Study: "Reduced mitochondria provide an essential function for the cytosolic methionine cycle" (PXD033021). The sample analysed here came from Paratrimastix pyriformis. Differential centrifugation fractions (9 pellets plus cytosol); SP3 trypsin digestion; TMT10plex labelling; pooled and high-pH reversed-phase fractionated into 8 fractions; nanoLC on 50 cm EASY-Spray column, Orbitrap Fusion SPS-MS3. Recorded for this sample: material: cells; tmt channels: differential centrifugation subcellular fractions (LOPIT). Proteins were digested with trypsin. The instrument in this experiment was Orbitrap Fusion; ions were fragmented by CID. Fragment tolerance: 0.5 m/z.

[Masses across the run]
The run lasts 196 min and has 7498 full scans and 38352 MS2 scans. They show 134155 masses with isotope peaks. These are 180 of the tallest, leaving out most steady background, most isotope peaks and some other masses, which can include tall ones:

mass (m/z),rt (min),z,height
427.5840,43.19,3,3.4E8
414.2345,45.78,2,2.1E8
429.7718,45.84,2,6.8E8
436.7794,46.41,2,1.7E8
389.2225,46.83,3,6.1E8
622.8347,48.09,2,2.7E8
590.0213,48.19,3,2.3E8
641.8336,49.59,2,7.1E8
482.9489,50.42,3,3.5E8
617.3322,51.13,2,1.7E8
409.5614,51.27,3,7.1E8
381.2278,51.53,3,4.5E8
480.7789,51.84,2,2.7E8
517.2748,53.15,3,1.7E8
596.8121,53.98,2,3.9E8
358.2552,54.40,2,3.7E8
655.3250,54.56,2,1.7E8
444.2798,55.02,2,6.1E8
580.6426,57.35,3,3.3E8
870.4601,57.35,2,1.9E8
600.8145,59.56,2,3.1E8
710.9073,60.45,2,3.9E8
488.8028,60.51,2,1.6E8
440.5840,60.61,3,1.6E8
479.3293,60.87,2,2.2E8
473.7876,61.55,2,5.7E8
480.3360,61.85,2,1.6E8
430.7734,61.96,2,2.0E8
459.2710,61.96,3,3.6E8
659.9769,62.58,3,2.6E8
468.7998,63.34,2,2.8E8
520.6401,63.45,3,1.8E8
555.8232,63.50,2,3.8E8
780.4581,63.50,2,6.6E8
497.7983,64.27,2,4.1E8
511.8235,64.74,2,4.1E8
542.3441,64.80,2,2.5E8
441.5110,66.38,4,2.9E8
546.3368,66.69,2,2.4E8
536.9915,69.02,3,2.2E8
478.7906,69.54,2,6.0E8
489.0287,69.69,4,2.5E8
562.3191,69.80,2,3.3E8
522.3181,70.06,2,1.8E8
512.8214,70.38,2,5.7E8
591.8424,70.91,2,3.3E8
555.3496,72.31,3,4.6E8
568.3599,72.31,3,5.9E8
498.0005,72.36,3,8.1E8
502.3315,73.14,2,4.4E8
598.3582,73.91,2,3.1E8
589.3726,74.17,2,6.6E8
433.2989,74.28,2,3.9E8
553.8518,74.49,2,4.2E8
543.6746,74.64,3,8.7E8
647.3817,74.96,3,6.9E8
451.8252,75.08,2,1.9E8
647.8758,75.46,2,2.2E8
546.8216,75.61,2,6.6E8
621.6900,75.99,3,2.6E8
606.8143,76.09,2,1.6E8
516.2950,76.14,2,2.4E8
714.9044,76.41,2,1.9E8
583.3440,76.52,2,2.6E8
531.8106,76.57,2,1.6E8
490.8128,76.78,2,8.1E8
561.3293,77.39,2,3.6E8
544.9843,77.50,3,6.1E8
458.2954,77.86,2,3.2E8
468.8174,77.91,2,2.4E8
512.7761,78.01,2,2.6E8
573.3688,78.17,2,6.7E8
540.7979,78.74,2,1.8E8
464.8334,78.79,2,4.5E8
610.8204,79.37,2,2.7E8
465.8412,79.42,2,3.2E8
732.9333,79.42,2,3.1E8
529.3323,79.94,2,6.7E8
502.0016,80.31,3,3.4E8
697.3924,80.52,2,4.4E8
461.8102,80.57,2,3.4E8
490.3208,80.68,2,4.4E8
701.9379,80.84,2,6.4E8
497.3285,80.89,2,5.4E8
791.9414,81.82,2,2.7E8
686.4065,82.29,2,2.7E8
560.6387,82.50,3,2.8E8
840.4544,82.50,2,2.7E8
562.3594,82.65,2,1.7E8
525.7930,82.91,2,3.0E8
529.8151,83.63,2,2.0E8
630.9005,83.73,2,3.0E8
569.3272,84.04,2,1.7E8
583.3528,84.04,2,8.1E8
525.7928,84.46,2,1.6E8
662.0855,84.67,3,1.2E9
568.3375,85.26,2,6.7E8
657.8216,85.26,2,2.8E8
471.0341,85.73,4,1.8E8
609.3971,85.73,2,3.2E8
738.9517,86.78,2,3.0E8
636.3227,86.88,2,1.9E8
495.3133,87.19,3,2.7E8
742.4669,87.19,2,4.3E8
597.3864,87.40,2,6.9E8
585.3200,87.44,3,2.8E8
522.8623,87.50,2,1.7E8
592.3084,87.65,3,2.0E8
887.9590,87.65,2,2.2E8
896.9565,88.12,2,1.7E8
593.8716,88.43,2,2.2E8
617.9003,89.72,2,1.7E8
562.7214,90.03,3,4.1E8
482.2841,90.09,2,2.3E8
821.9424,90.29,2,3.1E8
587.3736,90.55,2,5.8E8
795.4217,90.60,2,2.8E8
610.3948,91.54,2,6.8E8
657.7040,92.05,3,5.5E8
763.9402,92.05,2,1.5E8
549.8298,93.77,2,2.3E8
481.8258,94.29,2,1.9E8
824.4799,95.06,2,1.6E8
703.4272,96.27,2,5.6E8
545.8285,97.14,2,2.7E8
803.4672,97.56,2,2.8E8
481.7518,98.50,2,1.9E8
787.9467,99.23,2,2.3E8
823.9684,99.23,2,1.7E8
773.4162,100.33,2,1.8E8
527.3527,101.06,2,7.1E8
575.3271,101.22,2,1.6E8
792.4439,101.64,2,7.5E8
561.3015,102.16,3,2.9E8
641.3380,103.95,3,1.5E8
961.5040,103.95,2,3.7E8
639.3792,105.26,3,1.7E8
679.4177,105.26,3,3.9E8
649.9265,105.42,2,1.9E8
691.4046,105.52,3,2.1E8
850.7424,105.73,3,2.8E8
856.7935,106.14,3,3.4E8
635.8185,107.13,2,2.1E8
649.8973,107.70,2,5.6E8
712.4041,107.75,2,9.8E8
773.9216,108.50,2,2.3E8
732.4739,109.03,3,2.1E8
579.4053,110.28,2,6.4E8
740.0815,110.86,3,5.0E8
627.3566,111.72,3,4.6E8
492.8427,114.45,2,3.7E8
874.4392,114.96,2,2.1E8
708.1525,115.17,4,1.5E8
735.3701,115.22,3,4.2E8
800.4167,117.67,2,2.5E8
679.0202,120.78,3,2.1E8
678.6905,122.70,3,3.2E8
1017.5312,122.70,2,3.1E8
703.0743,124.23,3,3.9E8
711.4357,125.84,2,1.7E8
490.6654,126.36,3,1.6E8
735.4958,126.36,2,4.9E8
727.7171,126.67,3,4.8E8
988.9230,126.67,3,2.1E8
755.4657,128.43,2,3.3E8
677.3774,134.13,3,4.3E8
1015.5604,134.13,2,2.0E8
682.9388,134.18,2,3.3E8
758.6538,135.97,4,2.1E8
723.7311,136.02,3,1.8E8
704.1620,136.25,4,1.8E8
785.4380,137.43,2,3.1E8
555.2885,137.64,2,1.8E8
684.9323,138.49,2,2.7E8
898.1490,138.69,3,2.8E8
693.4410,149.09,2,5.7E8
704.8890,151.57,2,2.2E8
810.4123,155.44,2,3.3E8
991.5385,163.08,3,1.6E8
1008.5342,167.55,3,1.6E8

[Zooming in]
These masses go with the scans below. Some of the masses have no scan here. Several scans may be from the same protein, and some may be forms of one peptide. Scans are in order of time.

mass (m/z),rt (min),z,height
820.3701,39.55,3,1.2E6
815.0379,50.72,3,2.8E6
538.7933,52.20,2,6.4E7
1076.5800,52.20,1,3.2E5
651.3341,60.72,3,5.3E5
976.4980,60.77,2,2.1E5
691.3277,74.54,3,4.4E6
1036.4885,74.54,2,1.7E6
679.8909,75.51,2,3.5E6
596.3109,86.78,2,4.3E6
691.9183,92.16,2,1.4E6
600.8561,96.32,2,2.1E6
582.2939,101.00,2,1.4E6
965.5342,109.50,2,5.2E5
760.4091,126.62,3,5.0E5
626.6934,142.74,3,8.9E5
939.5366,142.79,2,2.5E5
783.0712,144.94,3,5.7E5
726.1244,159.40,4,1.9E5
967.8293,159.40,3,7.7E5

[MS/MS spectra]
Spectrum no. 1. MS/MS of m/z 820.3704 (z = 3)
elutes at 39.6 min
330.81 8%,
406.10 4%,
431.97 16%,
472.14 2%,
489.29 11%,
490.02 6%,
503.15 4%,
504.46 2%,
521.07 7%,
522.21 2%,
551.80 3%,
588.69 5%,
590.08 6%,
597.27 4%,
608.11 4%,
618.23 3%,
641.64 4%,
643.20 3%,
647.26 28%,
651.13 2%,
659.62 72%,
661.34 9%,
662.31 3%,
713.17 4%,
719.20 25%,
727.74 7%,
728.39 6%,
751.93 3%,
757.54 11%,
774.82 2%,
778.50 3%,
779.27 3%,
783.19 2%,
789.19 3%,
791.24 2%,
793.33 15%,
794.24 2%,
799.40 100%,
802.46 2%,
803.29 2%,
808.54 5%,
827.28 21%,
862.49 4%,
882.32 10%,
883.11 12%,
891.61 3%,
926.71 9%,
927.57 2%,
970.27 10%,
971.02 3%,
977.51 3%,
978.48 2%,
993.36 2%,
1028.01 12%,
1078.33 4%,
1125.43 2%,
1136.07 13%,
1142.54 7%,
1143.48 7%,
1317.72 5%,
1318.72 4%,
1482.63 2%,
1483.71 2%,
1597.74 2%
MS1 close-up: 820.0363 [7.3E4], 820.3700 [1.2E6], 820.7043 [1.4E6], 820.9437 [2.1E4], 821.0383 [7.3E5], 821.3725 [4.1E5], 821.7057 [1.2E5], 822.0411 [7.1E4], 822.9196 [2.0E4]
Peptide: [Acetyl]-M[Oxidation]DTDSAQPTHPQDDSDK[TMT6plex]QR
Estimated probability: 99%
Protein: Uncharacterized protein (PAPYR_9609, A0ABQ8UC45)
Peak annotations:
799.40 → b14++
659.62 → y9++
647.26 → y15+++
719.20 → y17+++ or y10-H2O++
827.28 → y12++
431.97 → y5++
757.54 → y4-H2O or y18+++
489.29 → y6++
882.32 → y13-H2O++ or y13-NH3++
970.27 → y15++
926.71 → y14++
661.34 → b6-H2O
330.81 → y3++
1142.54 → b10
521.07 → b4
1317.72 → y9
1318.72 → y9 13C
608.11 → b5
1078.33 → y17++
862.49 → y5
406.10 → b3
778.50 → y11++
618.23 → y14+++
977.51 → y6
662.31 → b6-H2O 13C
551.80 → y12+++
1597.74 → b14
1482.63 → b13
978.48 → y6 13C
522.21 → b4 13C
1483.71 → b13 13C

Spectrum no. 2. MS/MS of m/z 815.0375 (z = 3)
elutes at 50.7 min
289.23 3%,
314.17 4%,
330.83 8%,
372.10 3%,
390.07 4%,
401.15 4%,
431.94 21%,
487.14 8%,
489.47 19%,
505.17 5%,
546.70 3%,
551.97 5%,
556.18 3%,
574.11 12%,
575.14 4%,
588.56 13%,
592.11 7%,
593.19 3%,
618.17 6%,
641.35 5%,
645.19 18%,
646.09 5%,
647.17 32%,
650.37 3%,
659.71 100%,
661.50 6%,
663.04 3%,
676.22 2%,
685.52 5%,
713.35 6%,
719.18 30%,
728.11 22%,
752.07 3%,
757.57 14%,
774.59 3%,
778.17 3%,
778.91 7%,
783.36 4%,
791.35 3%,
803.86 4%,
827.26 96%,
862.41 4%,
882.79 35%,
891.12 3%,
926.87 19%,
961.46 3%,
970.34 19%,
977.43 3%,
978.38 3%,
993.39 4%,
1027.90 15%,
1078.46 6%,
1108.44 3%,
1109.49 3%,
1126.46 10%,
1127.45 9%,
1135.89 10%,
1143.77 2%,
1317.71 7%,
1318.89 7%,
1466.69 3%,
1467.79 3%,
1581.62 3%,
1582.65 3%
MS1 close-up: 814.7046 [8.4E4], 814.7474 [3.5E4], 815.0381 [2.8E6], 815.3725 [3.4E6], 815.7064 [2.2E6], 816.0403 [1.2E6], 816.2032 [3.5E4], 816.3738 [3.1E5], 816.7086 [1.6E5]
Compared with scan 1, this peptide measures about 16.00 Da lighter. Recurring here: that scan's y6, y6++, y9, y9++, y12++, y14++, y15++ and y15+++. Shifted by that mass: that scan's b3 to 390.07, b4 to 505.17, b5 to 592.11, b10 to 1126.46, b13 to 1466.69.
Peptide: [Acetyl]-MDTDSAQPTHPQDDSDK[TMT6plex]QR
Estimated probability: 99%
Protein: Uncharacterized protein (PAPYR_9609, A0ABQ8UC45)
Peak annotations:
659.71 → y9++
827.26 → y12++
647.17 → y15+++
719.18 → y17+++ or y10-H2O++
728.11 → y10++
431.94 → y5++
926.87 → y14++
970.34 → y15++
489.47 → y6++
645.19 → b6-H2O
1027.90 → y16++
757.57 → y18+++ or y4-H2O
588.56 → y13-H2O+++
574.11 → b5-H2O
1126.46 → b10
1135.89 → y18++
330.83 → y3++
487.14 → b4-H2O
1317.71 → y9
592.11 → b5
505.17 → b4
646.09 → b6-H2O 13C
390.07 → b3
575.14 → b5-H2O 13C
862.41 → y5
1108.44 → b10-H2O
593.19 → b5 13C
977.43 → y6
891.12 → y13++
1582.65 → b14 13C
372.10 → b3-H2O
1466.69 → b13
1467.79 → b13 13C
663.04 → b6
1109.49 → b10-H2O 13C
1581.62 → b14
289.23 → b2
676.22 → b12++

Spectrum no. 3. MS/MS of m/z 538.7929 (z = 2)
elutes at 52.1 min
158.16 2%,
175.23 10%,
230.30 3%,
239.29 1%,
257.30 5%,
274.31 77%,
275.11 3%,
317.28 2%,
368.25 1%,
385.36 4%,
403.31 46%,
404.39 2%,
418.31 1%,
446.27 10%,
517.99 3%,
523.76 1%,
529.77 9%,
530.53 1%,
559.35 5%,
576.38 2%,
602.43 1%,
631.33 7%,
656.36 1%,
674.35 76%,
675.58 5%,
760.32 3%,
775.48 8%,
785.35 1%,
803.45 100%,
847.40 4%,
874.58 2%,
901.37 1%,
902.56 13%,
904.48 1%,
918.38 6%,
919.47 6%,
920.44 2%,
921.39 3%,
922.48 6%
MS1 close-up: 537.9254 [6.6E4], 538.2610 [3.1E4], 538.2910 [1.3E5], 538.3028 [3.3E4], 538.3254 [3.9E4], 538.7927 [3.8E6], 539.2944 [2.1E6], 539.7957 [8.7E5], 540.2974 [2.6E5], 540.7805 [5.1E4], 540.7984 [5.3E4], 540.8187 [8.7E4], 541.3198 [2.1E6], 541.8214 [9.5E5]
Peptide: [TMT6plex]-SEIDEVR
Estimated probability: 99%
Protein: Vesicle-associated membrane protein 7B (PAPYR_5991, A0ABQ8UK34)
Peak annotations:
803.45 → b5
274.31 → y2
674.35 → b4
403.31 → y3
902.56 → b6
446.27 → b2
175.23 → y1
529.77 → prec-H2O++
775.48 → a5
631.33 → y5
559.35 → b3
257.30 → y2-NH3
385.36 → y3-H2O
760.32 → y6
317.28 → b1
404.39 → y3 13C
418.31 → a2
656.36 → b4-H2O

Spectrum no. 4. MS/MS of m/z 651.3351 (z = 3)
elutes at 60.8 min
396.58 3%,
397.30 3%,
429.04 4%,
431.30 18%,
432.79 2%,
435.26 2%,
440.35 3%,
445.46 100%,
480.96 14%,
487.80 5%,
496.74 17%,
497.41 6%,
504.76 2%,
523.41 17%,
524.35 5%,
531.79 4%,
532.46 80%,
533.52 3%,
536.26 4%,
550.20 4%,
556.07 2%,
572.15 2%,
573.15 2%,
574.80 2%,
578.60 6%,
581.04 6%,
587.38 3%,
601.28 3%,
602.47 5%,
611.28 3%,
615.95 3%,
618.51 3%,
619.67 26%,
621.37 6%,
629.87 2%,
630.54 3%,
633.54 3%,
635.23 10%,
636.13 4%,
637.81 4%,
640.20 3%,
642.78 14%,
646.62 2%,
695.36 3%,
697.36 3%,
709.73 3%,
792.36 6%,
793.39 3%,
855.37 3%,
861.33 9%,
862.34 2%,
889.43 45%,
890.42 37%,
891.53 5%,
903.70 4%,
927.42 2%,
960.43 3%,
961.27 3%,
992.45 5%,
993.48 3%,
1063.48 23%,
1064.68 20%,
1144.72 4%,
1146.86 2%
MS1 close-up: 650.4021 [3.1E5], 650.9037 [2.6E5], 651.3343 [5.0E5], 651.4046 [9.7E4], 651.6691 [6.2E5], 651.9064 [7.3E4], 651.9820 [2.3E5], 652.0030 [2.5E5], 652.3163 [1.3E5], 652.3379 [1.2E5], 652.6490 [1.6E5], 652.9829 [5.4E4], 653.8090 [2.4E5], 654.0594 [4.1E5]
Peptide: [TMT6plex]-TSGGSGQGMAPPPSAPAPR
Estimated probability: 99%
Protein: Kinesin motor domain-containing protein (PAPYR_3106, A0ABQ8UPU2)
Peak annotations:
445.46 → y9++
532.46 → b10++ or b4
889.43 → y9 or b18++
1063.48 → b10
1064.68 → b10 13C
431.30 → b8++
523.41 → b10-H2O++
496.74 → b9++
480.96 → y10++
861.33 → b8
792.36 → y8
992.45 → b9
695.36 → y7
993.48 → b9 13C
960.43 → y10
440.35 → y4
601.28 → b5-H2O
793.39 → y8 13C
574.80 → y12++
862.34 → b8 13C

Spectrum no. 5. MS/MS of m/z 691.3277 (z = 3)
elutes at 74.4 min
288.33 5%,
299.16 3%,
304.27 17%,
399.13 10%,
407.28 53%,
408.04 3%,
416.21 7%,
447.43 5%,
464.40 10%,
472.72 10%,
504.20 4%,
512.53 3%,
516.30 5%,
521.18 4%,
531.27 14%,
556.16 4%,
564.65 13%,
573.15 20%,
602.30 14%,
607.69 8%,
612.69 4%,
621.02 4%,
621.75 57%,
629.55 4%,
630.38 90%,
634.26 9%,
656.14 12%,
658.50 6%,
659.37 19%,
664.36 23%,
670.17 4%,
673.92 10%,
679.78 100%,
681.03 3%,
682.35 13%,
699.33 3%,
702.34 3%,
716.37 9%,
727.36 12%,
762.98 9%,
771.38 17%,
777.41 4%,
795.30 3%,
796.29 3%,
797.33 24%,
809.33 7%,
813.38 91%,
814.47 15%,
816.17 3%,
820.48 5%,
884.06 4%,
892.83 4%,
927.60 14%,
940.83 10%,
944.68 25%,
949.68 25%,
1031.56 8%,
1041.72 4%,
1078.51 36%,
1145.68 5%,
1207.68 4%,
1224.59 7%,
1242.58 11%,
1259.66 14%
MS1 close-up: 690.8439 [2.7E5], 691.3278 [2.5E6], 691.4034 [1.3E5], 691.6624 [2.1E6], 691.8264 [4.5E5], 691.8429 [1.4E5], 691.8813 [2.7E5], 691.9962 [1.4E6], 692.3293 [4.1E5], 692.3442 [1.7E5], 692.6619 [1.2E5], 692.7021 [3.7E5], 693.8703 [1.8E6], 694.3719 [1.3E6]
Peptide: [TMT6plex]-QM[Oxidation]EYFSNNPNADQIR
Estimated probability: 99%
Protein: Vesicle-associated membrane protein 7B (PAPYR_5991, A0ABQ8UK34)
Peak annotations:
813.38 → y7
630.38 → b8++
621.75 → b8-H2O++
407.28 → y7++
949.68 → b14++
797.33 → b4
573.15 → b7++
771.38 → b11++
814.47 → y7 13C
1259.66 → b8
531.27 → y4
602.30 → y5
472.72 → b5++
464.40 → y8++
634.26 → b3
716.37 → y6
1031.56 → b6
416.21 → y3
288.33 → y2
884.06 → b13-H2O++
892.83 → b13++
521.18 → y9++
699.33 → y6-NH3

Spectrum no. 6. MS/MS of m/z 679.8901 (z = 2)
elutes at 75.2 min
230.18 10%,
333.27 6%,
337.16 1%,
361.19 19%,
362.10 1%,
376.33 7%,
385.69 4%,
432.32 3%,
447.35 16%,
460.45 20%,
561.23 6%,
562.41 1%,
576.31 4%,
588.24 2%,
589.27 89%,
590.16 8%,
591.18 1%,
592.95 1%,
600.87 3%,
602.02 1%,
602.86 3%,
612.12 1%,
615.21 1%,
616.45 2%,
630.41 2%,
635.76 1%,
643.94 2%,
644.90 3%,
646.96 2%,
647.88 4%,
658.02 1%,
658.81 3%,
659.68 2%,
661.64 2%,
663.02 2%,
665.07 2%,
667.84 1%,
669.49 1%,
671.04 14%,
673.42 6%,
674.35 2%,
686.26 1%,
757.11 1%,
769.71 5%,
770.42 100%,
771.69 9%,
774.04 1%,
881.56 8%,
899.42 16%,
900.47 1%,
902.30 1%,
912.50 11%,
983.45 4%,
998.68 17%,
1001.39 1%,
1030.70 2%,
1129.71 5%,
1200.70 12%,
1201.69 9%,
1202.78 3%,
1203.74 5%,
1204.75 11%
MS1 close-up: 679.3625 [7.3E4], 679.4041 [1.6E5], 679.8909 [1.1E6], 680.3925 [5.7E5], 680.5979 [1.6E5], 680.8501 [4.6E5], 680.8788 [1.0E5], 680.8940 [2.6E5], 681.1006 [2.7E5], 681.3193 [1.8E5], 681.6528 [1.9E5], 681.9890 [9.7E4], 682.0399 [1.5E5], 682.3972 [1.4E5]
Peptide: unassigned

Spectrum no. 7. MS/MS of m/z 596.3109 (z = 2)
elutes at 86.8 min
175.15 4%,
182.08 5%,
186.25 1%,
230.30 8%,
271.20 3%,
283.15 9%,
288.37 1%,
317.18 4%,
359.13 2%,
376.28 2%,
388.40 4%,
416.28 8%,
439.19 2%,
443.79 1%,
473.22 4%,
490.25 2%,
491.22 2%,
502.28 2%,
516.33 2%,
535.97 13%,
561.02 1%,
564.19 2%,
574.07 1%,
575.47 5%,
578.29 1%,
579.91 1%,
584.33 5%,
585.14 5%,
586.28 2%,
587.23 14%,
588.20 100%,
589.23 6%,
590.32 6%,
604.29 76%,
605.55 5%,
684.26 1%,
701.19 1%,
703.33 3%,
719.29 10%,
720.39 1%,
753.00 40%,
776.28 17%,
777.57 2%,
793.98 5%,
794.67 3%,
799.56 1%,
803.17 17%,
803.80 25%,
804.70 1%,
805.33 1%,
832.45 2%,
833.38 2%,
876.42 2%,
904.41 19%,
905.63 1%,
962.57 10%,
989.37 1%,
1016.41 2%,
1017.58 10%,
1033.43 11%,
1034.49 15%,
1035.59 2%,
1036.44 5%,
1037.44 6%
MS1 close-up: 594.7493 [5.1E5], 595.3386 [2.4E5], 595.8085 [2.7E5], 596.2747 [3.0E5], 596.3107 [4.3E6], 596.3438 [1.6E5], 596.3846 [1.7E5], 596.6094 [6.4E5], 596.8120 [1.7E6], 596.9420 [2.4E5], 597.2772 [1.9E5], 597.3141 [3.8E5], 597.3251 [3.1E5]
Peptide: [TMT6plex]-WGDMGQIR
Estimated probability: 98%
Protein: Uncharacterized protein (PAPYR_2356, A0ABQ8UQ70)
Peak annotations:
588.20 → b3
604.29 → y5
904.41 → b6
776.28 → b5 or y7
1017.58 → b7
719.29 → y6 or b4
416.28 → y3 or b1
589.23 → b3 13C
175.15 → y1
271.20 → y2-NH3
876.42 → a6

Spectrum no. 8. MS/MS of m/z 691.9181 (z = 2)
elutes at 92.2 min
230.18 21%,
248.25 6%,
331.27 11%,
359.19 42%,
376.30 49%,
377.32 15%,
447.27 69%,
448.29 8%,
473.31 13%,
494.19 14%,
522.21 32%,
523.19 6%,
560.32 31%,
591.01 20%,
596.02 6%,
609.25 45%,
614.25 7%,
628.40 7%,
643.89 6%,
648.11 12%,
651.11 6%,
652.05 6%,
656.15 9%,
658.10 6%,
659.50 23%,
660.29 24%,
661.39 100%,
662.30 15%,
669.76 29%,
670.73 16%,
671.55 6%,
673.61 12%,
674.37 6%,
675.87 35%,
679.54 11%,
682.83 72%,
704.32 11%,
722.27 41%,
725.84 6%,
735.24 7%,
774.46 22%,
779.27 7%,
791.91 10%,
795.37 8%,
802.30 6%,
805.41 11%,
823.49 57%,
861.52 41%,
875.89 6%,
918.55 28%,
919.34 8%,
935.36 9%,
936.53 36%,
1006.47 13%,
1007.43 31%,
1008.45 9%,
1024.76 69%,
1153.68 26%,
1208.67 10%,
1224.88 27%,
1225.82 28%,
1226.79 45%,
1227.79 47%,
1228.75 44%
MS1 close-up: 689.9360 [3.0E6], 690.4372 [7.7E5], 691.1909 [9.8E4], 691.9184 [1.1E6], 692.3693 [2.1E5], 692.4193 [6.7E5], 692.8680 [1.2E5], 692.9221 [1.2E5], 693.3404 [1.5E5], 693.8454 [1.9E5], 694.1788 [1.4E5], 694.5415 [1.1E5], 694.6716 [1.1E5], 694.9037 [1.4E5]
Peptide: [TMT6plex]-EYSITIAK[TMT6plex]
Estimated probability: 99%
Protein: Importin subunit beta-2 (PAPYR_4614, A0ABQ8UJC2)
Peak annotations:
661.39 → y4
682.83 → prec-H2O++
1024.76 → y7
447.27 → y2
823.49 → b5
376.30 → y1
609.25 → b3
359.19 → b1
861.52 → y6
722.27 → b4
936.53 → b6
522.21 → b2
560.32 → y3
1007.43 → b7
918.55 → b6-H2O
774.46 → y5
377.32 → y1 13C
662.30 → y4 13C
494.19 → a2
805.41 → b5-H2O
331.27 → a1 or y4++
704.32 → b4-H2O
1008.45 → b7 13C
795.37 → a5
448.29 → y2 13C
523.19 → b2 13C

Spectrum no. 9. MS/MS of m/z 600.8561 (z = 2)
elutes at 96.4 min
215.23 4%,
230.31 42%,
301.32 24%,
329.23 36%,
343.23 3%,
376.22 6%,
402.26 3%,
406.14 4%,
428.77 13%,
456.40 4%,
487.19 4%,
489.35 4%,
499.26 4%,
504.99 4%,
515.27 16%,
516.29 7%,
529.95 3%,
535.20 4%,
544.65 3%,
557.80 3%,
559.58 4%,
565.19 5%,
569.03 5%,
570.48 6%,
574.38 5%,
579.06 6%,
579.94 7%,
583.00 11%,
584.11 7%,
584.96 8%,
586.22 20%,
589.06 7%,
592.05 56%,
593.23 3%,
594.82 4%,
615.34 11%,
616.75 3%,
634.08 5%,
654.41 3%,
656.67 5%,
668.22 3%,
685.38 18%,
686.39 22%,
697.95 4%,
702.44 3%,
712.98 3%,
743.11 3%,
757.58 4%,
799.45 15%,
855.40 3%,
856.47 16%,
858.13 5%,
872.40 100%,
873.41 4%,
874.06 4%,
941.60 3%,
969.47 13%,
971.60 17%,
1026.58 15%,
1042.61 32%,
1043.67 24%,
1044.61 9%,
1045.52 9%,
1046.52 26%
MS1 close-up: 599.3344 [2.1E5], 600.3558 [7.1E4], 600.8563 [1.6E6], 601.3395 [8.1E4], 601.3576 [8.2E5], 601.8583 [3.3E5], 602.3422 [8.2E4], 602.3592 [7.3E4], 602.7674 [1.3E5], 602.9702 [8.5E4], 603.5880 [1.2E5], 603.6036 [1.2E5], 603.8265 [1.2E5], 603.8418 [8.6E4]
Peptide: [TMT6plex]-VWAVNGLGR
Estimated probability: 99%
Protein: Fibronectin type-III domain-containing protein (PAPYR_4, A0ABQ8UWH0)
Peak annotations:
872.40 → y8
592.05 → prec-H2O++
329.23 → b1
301.32 → a1
686.39 → y7
586.22 → b3
685.38 → b4
515.27 → b2
856.47 → b6
799.45 → b5
1026.58 → b8
969.47 → b7
615.34 → y6
499.26 → y5-NH3
873.41 → y8 13C
941.60 → a7
855.40 → y8-NH3
402.26 → y4

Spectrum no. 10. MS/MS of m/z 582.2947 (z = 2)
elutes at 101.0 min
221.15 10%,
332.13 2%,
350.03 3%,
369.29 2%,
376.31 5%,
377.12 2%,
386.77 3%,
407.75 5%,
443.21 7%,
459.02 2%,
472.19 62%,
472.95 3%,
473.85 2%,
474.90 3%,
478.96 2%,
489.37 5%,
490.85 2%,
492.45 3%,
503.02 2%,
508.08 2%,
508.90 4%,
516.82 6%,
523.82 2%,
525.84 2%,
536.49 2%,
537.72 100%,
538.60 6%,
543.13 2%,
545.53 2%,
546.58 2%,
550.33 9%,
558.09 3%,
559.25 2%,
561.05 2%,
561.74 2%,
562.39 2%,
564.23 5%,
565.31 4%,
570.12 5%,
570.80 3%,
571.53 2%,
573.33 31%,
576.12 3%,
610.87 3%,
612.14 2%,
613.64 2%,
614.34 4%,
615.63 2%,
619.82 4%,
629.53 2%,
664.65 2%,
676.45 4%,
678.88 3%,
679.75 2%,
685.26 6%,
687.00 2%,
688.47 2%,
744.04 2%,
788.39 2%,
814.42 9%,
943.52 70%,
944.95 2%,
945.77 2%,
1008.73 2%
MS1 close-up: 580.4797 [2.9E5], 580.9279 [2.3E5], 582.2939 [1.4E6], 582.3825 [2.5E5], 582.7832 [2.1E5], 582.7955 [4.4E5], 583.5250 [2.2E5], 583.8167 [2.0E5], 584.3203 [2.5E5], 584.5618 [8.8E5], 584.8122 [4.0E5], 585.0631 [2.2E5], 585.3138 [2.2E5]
Peptide: [TMT6plex]-LAAEAEEMA
Estimated probability: 99%
Protein: Uncharacterized protein (PAPYR_9609, A0ABQ8UC45)
Peak annotations:
943.52 → b7
573.33 → prec-H2O++
221.15 → y2
550.33 → y5
814.42 → b6
614.34 → b4
350.03 → y3

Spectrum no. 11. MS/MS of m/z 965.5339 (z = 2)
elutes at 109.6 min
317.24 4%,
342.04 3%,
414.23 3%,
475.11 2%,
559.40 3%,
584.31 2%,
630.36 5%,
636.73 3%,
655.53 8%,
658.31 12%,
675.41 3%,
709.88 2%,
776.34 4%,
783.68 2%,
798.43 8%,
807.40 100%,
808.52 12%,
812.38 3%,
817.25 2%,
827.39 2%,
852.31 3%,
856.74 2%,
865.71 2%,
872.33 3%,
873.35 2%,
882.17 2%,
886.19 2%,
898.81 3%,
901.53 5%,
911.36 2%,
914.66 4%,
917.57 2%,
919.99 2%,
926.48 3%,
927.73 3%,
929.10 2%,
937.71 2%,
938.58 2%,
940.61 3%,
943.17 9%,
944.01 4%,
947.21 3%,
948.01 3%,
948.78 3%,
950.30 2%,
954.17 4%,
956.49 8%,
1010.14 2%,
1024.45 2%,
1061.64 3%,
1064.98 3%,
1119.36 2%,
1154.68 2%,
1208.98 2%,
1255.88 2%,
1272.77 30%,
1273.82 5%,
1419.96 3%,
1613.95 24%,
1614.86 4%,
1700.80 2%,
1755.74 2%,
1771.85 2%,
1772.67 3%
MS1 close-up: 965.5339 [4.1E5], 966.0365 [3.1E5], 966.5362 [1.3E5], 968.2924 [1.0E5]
Peptide: [TMT6plex]-SPPFPGGATITLSGAATR
Estimated probability: 99%
Protein: Fibronectin type-III domain-containing protein (PAPYR_4, A0ABQ8UWH0)
Peak annotations:
807.40 → y17++
1272.77 → y14
1613.95 → y17
658.31 → b4
956.49 → prec-H2O++
798.43 → y17-H2O++
630.36 → a4
1273.82 → y14 13C
1614.86 → y17 13C
776.34 → y8
317.24 → b1
675.41 → y7
1061.64 → y11
1419.96 → y15
414.23 → b2
940.61 → b8
812.38 → b6
475.11 → y5
1154.68 → b10

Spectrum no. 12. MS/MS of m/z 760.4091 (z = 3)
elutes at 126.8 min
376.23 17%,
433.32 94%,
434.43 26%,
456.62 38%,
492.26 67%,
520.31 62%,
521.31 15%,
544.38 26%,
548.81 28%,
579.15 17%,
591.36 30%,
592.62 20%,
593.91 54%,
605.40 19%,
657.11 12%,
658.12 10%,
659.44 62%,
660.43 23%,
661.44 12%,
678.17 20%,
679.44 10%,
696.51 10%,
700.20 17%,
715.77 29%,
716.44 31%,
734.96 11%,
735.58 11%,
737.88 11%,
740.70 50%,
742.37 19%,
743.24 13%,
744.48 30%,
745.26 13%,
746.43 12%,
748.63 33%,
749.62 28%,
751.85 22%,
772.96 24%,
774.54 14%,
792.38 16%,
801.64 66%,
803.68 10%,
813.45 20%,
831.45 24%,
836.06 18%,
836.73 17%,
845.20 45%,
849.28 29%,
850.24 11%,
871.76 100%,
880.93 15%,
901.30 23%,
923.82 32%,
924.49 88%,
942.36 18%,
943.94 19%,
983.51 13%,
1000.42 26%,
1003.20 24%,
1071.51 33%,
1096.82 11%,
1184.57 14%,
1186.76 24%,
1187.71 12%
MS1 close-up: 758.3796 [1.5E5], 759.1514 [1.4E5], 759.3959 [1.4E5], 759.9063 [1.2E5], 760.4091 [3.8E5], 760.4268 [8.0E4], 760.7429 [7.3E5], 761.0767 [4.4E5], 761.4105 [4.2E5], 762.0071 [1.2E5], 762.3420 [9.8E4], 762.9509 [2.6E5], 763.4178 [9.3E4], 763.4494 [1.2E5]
Peptide: [TMT6plex]-VSQDSPMLVMLGGGSASGK[TMT6plex]
Estimated probability: 99%
Protein: Zeta toxin (PAPYR_9792, A0ABQ8U7K6)
Peak annotations:
433.32 → y2
801.64 → b14++
520.31 → y3
659.44 → b10++ or b4
593.91 → b9++
845.20 → b15++
591.36 → y4
744.48 → b12++
544.38 → b3
434.43 → y2 13C
772.96 → b13++
1186.76 → b9
831.45 → y8-H2O
836.06 → b15-H2O++
376.23 → y1
792.38 → y7 or b14-H2O++
880.93 → b16++
521.31 → y3 13C
1187.71 → b9 13C
735.58 → b12-H2O++ or y6

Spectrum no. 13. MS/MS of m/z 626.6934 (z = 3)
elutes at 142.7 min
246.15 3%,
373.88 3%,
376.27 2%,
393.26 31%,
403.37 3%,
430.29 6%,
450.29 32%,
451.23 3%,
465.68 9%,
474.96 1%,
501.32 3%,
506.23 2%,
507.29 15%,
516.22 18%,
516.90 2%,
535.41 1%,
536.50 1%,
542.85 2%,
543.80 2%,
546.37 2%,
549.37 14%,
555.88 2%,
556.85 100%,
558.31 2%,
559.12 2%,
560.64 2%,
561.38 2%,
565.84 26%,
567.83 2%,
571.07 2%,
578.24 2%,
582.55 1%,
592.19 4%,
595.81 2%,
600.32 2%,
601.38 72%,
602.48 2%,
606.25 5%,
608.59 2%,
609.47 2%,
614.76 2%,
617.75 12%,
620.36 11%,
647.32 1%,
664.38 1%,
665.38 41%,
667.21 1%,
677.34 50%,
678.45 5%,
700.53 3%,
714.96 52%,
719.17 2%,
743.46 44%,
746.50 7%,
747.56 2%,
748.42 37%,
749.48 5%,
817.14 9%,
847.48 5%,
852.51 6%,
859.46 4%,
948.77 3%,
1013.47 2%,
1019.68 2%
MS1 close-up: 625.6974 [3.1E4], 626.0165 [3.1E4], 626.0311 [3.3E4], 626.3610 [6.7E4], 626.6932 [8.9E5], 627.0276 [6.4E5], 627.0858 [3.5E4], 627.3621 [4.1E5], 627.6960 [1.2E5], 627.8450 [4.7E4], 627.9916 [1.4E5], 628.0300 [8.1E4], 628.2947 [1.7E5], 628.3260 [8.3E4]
Peptide: [TMT6plex]-STAGTVIATVAGAVGFAR
Estimated probability: 99%
Protein: Importin subunit beta-2 (PAPYR_4614, A0ABQ8UJC2)
Peak annotations:
556.85 → b10-H2O++
601.38 → b11++
714.96 → b14++
677.34 → y7
743.46 → b15++
665.38 → b13++
748.42 → y8
450.29 → y4
393.26 → y3
565.84 → b10++
516.22 → b9++
507.29 → b9-H2O++
549.37 → y5
620.36 → y6
465.68 → y10-H2O++ or b8++
817.14 → b16++
746.50 → b6
852.51 → b17++
678.45 → y7 13C
749.48 → y8 13C
847.48 → y9
859.46 → b7
246.15 → y2
501.32 → y11-H2O++
451.23 → y4 13C
747.56 → b6 13C
1019.68 → y11

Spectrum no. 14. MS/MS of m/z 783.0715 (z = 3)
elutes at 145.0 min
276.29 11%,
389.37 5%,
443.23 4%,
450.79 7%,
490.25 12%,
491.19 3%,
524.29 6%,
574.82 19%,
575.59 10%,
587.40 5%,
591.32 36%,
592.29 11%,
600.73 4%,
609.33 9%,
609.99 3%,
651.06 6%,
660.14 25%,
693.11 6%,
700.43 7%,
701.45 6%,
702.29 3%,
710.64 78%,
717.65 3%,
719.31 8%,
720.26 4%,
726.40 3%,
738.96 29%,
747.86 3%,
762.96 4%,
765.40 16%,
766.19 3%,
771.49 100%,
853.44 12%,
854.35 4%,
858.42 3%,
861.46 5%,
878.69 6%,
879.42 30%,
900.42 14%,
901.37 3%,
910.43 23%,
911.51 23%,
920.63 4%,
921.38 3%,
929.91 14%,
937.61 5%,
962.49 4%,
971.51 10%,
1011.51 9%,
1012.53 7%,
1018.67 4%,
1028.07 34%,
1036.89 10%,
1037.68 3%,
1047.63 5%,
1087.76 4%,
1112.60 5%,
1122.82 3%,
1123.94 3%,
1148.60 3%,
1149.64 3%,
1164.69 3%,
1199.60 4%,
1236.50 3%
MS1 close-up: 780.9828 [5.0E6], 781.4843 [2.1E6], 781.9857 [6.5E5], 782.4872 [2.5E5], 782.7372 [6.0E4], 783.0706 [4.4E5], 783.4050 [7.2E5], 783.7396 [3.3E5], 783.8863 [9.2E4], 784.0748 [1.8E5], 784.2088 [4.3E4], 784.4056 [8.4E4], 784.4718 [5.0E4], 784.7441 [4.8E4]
Peptide: [TMT6plex]-GSNVLAEFTSTTGN[Deamidated]FTTITR
Estimated probability: 80%
Protein: Vesicle-associated membrane protein 7B (PAPYR_5991, A0ABQ8UK34), if the peptide is right
Peak annotations:
771.49 → b6
710.64 → b12-H2O++
591.32 → y5
879.42 → b15++
738.96 → b13-H2O++
910.43 → y8
574.82 → b9++
929.91 → b16++
900.42 → b7
853.44 → y7
490.25 → y4
592.29 → y5 13C
276.29 → y2
1036.89 → b18++
609.33 → b10-H2O++
1011.51 → y9
700.43 → b5
1012.53 → y9 13C
651.06 → y12++
587.40 → b4
1112.60 → y10
389.37 → y3
1047.63 → b8
854.35 → y7 13C
1199.60 → y11
901.37 → b7 13C
1148.60 → b9
491.19 → y4 13C
747.86 → b13++

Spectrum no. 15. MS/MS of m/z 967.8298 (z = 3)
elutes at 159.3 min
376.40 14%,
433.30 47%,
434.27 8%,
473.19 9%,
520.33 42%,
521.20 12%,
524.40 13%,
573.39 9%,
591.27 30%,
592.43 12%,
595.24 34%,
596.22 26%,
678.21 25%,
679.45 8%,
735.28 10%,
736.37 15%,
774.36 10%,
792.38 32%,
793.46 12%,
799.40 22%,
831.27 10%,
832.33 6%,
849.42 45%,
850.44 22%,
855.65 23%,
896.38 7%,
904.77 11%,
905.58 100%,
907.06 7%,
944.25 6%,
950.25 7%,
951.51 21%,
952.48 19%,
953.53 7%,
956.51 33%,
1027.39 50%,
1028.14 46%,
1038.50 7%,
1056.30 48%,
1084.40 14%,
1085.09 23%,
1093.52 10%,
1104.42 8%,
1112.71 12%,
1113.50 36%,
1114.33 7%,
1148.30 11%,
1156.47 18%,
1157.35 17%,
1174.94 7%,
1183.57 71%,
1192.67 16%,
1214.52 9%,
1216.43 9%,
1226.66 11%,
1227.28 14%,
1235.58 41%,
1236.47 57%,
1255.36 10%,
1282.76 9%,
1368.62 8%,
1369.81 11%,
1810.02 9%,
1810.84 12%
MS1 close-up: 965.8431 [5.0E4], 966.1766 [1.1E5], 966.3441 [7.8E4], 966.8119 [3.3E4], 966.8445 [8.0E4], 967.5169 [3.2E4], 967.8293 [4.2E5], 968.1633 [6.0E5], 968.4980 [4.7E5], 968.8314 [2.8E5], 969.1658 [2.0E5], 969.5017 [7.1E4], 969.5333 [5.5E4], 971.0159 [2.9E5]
Compared with scan 12, the neutral mass is about 622.26 Da heavier. Shared peaks include that scan's y1, y2, y3 and y4. Moved by the same mass, divided by the ion's charge: scan 12's b9++ to 904.77 (b14++ here), b13++ to 1084.40 (b18++ here), b14++ to 1112.71 (b19++ here), b15++ to 1156.47 (b20++ here).
Peptide: [TMT6plex]-FFAPC[Carbamidomethyl]VSQDSPMLVMLGGGSASGK[TMT6plex]
Estimated probability: 99%
Protein: Zeta toxin (PAPYR_9792, A0ABQ8U7K6)
Peak annotations:
1027.39 → b16++
433.30 → y2
849.42 → y8
520.33 → y3
1235.58 → b22++
595.24 → b3
792.38 → y7
591.27 → y4
678.21 → y5
855.65 → b13++
850.44 → y8 13C
951.51 → b6
1156.47 → b20++
1192.67 → y11
376.40 → y1
1084.40 → b18++
524.40 → b2
592.43 → y4 13C
793.46 → y7 13C
1112.71 → b19++
521.20 → y3 13C
904.77 → b14++
735.28 → y6
774.36 → y7-H2O
1093.52 → y10
573.39 → y4-H2O
434.27 → y2 13C
1368.62 → b10
1038.50 → b7

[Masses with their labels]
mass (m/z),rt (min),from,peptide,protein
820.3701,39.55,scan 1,[Acetyl]-M[Oxidation]DTDSAQPTHPQDDSDK[TMT6plex]QR,Uncharacterized protein (A0ABQ8UC45)
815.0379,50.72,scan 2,[Acetyl]-MDTDSAQPTHPQDDSDK[TMT6plex]QR,Uncharacterized protein (A0ABQ8UC45)
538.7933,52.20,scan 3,[TMT6plex]-SEIDEVR,Vesicle-associated membrane protein 7B (A0ABQ8UK34)
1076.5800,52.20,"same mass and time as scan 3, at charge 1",[TMT6plex]-SEIDEVR,Vesicle-associated membrane protein 7B (A0ABQ8UK34)
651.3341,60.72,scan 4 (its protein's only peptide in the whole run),[TMT6plex]-TSGGSGQGMAPPPSAPAPR,Kinesin motor domain-containing protein (A0ABQ8UPU2) (rests on one peptide)
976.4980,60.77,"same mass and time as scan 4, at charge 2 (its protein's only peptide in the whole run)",[TMT6plex]-TSGGSGQGMAPPPSAPAPR,Kinesin motor domain-containing protein (A0ABQ8UPU2) (rests on one peptide)
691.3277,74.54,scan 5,[TMT6plex]-QM[Oxidation]EYFSNNPNADQIR,Vesicle-associated membrane protein 7B (A0ABQ8UK34)
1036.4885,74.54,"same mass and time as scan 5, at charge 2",[TMT6plex]-QM[Oxidation]EYFSNNPNADQIR,Vesicle-associated membrane protein 7B (A0ABQ8UK34)
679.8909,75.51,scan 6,no label,-
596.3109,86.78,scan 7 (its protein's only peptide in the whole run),[TMT6plex]-WGDMGQIR,Uncharacterized protein (A0ABQ8UQ70) (rests on one peptide)
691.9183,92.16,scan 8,[TMT6plex]-EYSITIAK[TMT6plex],Importin subunit beta-2 (A0ABQ8UJC2)
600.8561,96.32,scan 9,[TMT6plex]-VWAVNGLGR,Fibronectin type-III domain-containing protein (A0ABQ8UWH0)
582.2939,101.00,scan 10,[TMT6plex]-LAAEAEEMA,Uncharacterized protein (A0ABQ8UC45)
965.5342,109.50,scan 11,[TMT6plex]-SPPFPGGATITLSGAATR,Fibronectin type-III domain-containing protein (A0ABQ8UWH0)
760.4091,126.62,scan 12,[TMT6plex]-VSQDSPMLVMLGGGSASGK[TMT6plex],Zeta toxin (A0ABQ8U7K6)
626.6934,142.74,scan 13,[TMT6plex]-STAGTVIATVAGAVGFAR,Importin subunit beta-2 (A0ABQ8UJC2)
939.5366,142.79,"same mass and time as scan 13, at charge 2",[TMT6plex]-STAGTVIATVAGAVGFAR,Importin subunit beta-2 (A0ABQ8UJC2)
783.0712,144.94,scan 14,[TMT6plex]-GSNVLAEFTSTTGN[Deamidated]FTTITR (uncertain),"Vesicle-associated membrane protein 7B (A0ABQ8UK34), if the peptide is right"
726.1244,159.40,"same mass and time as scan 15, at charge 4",[TMT6plex]-FFAPC[Carbamidomethyl]VSQDSPMLVMLGGGSASGK[TMT6plex],Zeta toxin (A0ABQ8U7K6)
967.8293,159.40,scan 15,[TMT6plex]-FFAPC[Carbamidomethyl]VSQDSPMLVMLGGGSASGK[TMT6plex],Zeta toxin (A0ABQ8U7K6)

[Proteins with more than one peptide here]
- Scans 1, 2 and 10: 2 peptides of Uncharacterized protein (PAPYR_9609, A0ABQ8UC45). These scans cover residues 1-28 of its 305 residues.
- Scans 3 and 5: 2 peptides of Vesicle-associated membrane protein 7B (PAPYR_5991, A0ABQ8UK34). These scans cover residues 112-126 and 130-136 of its 219 residues. Scan 14 may belong here too.
- Scans 8 and 13: 2 peptides of Importin subunit beta-2 (PAPYR_4614, A0ABQ8UJC2). These scans cover residues 107-124 and 190-197 of its 957 residues.
- Scans 9 and 11: 2 peptides of Fibronectin type-III domain-containing protein (PAPYR_4, A0ABQ8UWH0). These scans cover residues 95-112 and 127-135 of its 224 residues.
- Scans 12 and 15: 2 peptides of Zeta toxin (PAPYR_9792, A0ABQ8U7K6). These scans cover residues 28-51 of its 327 residues.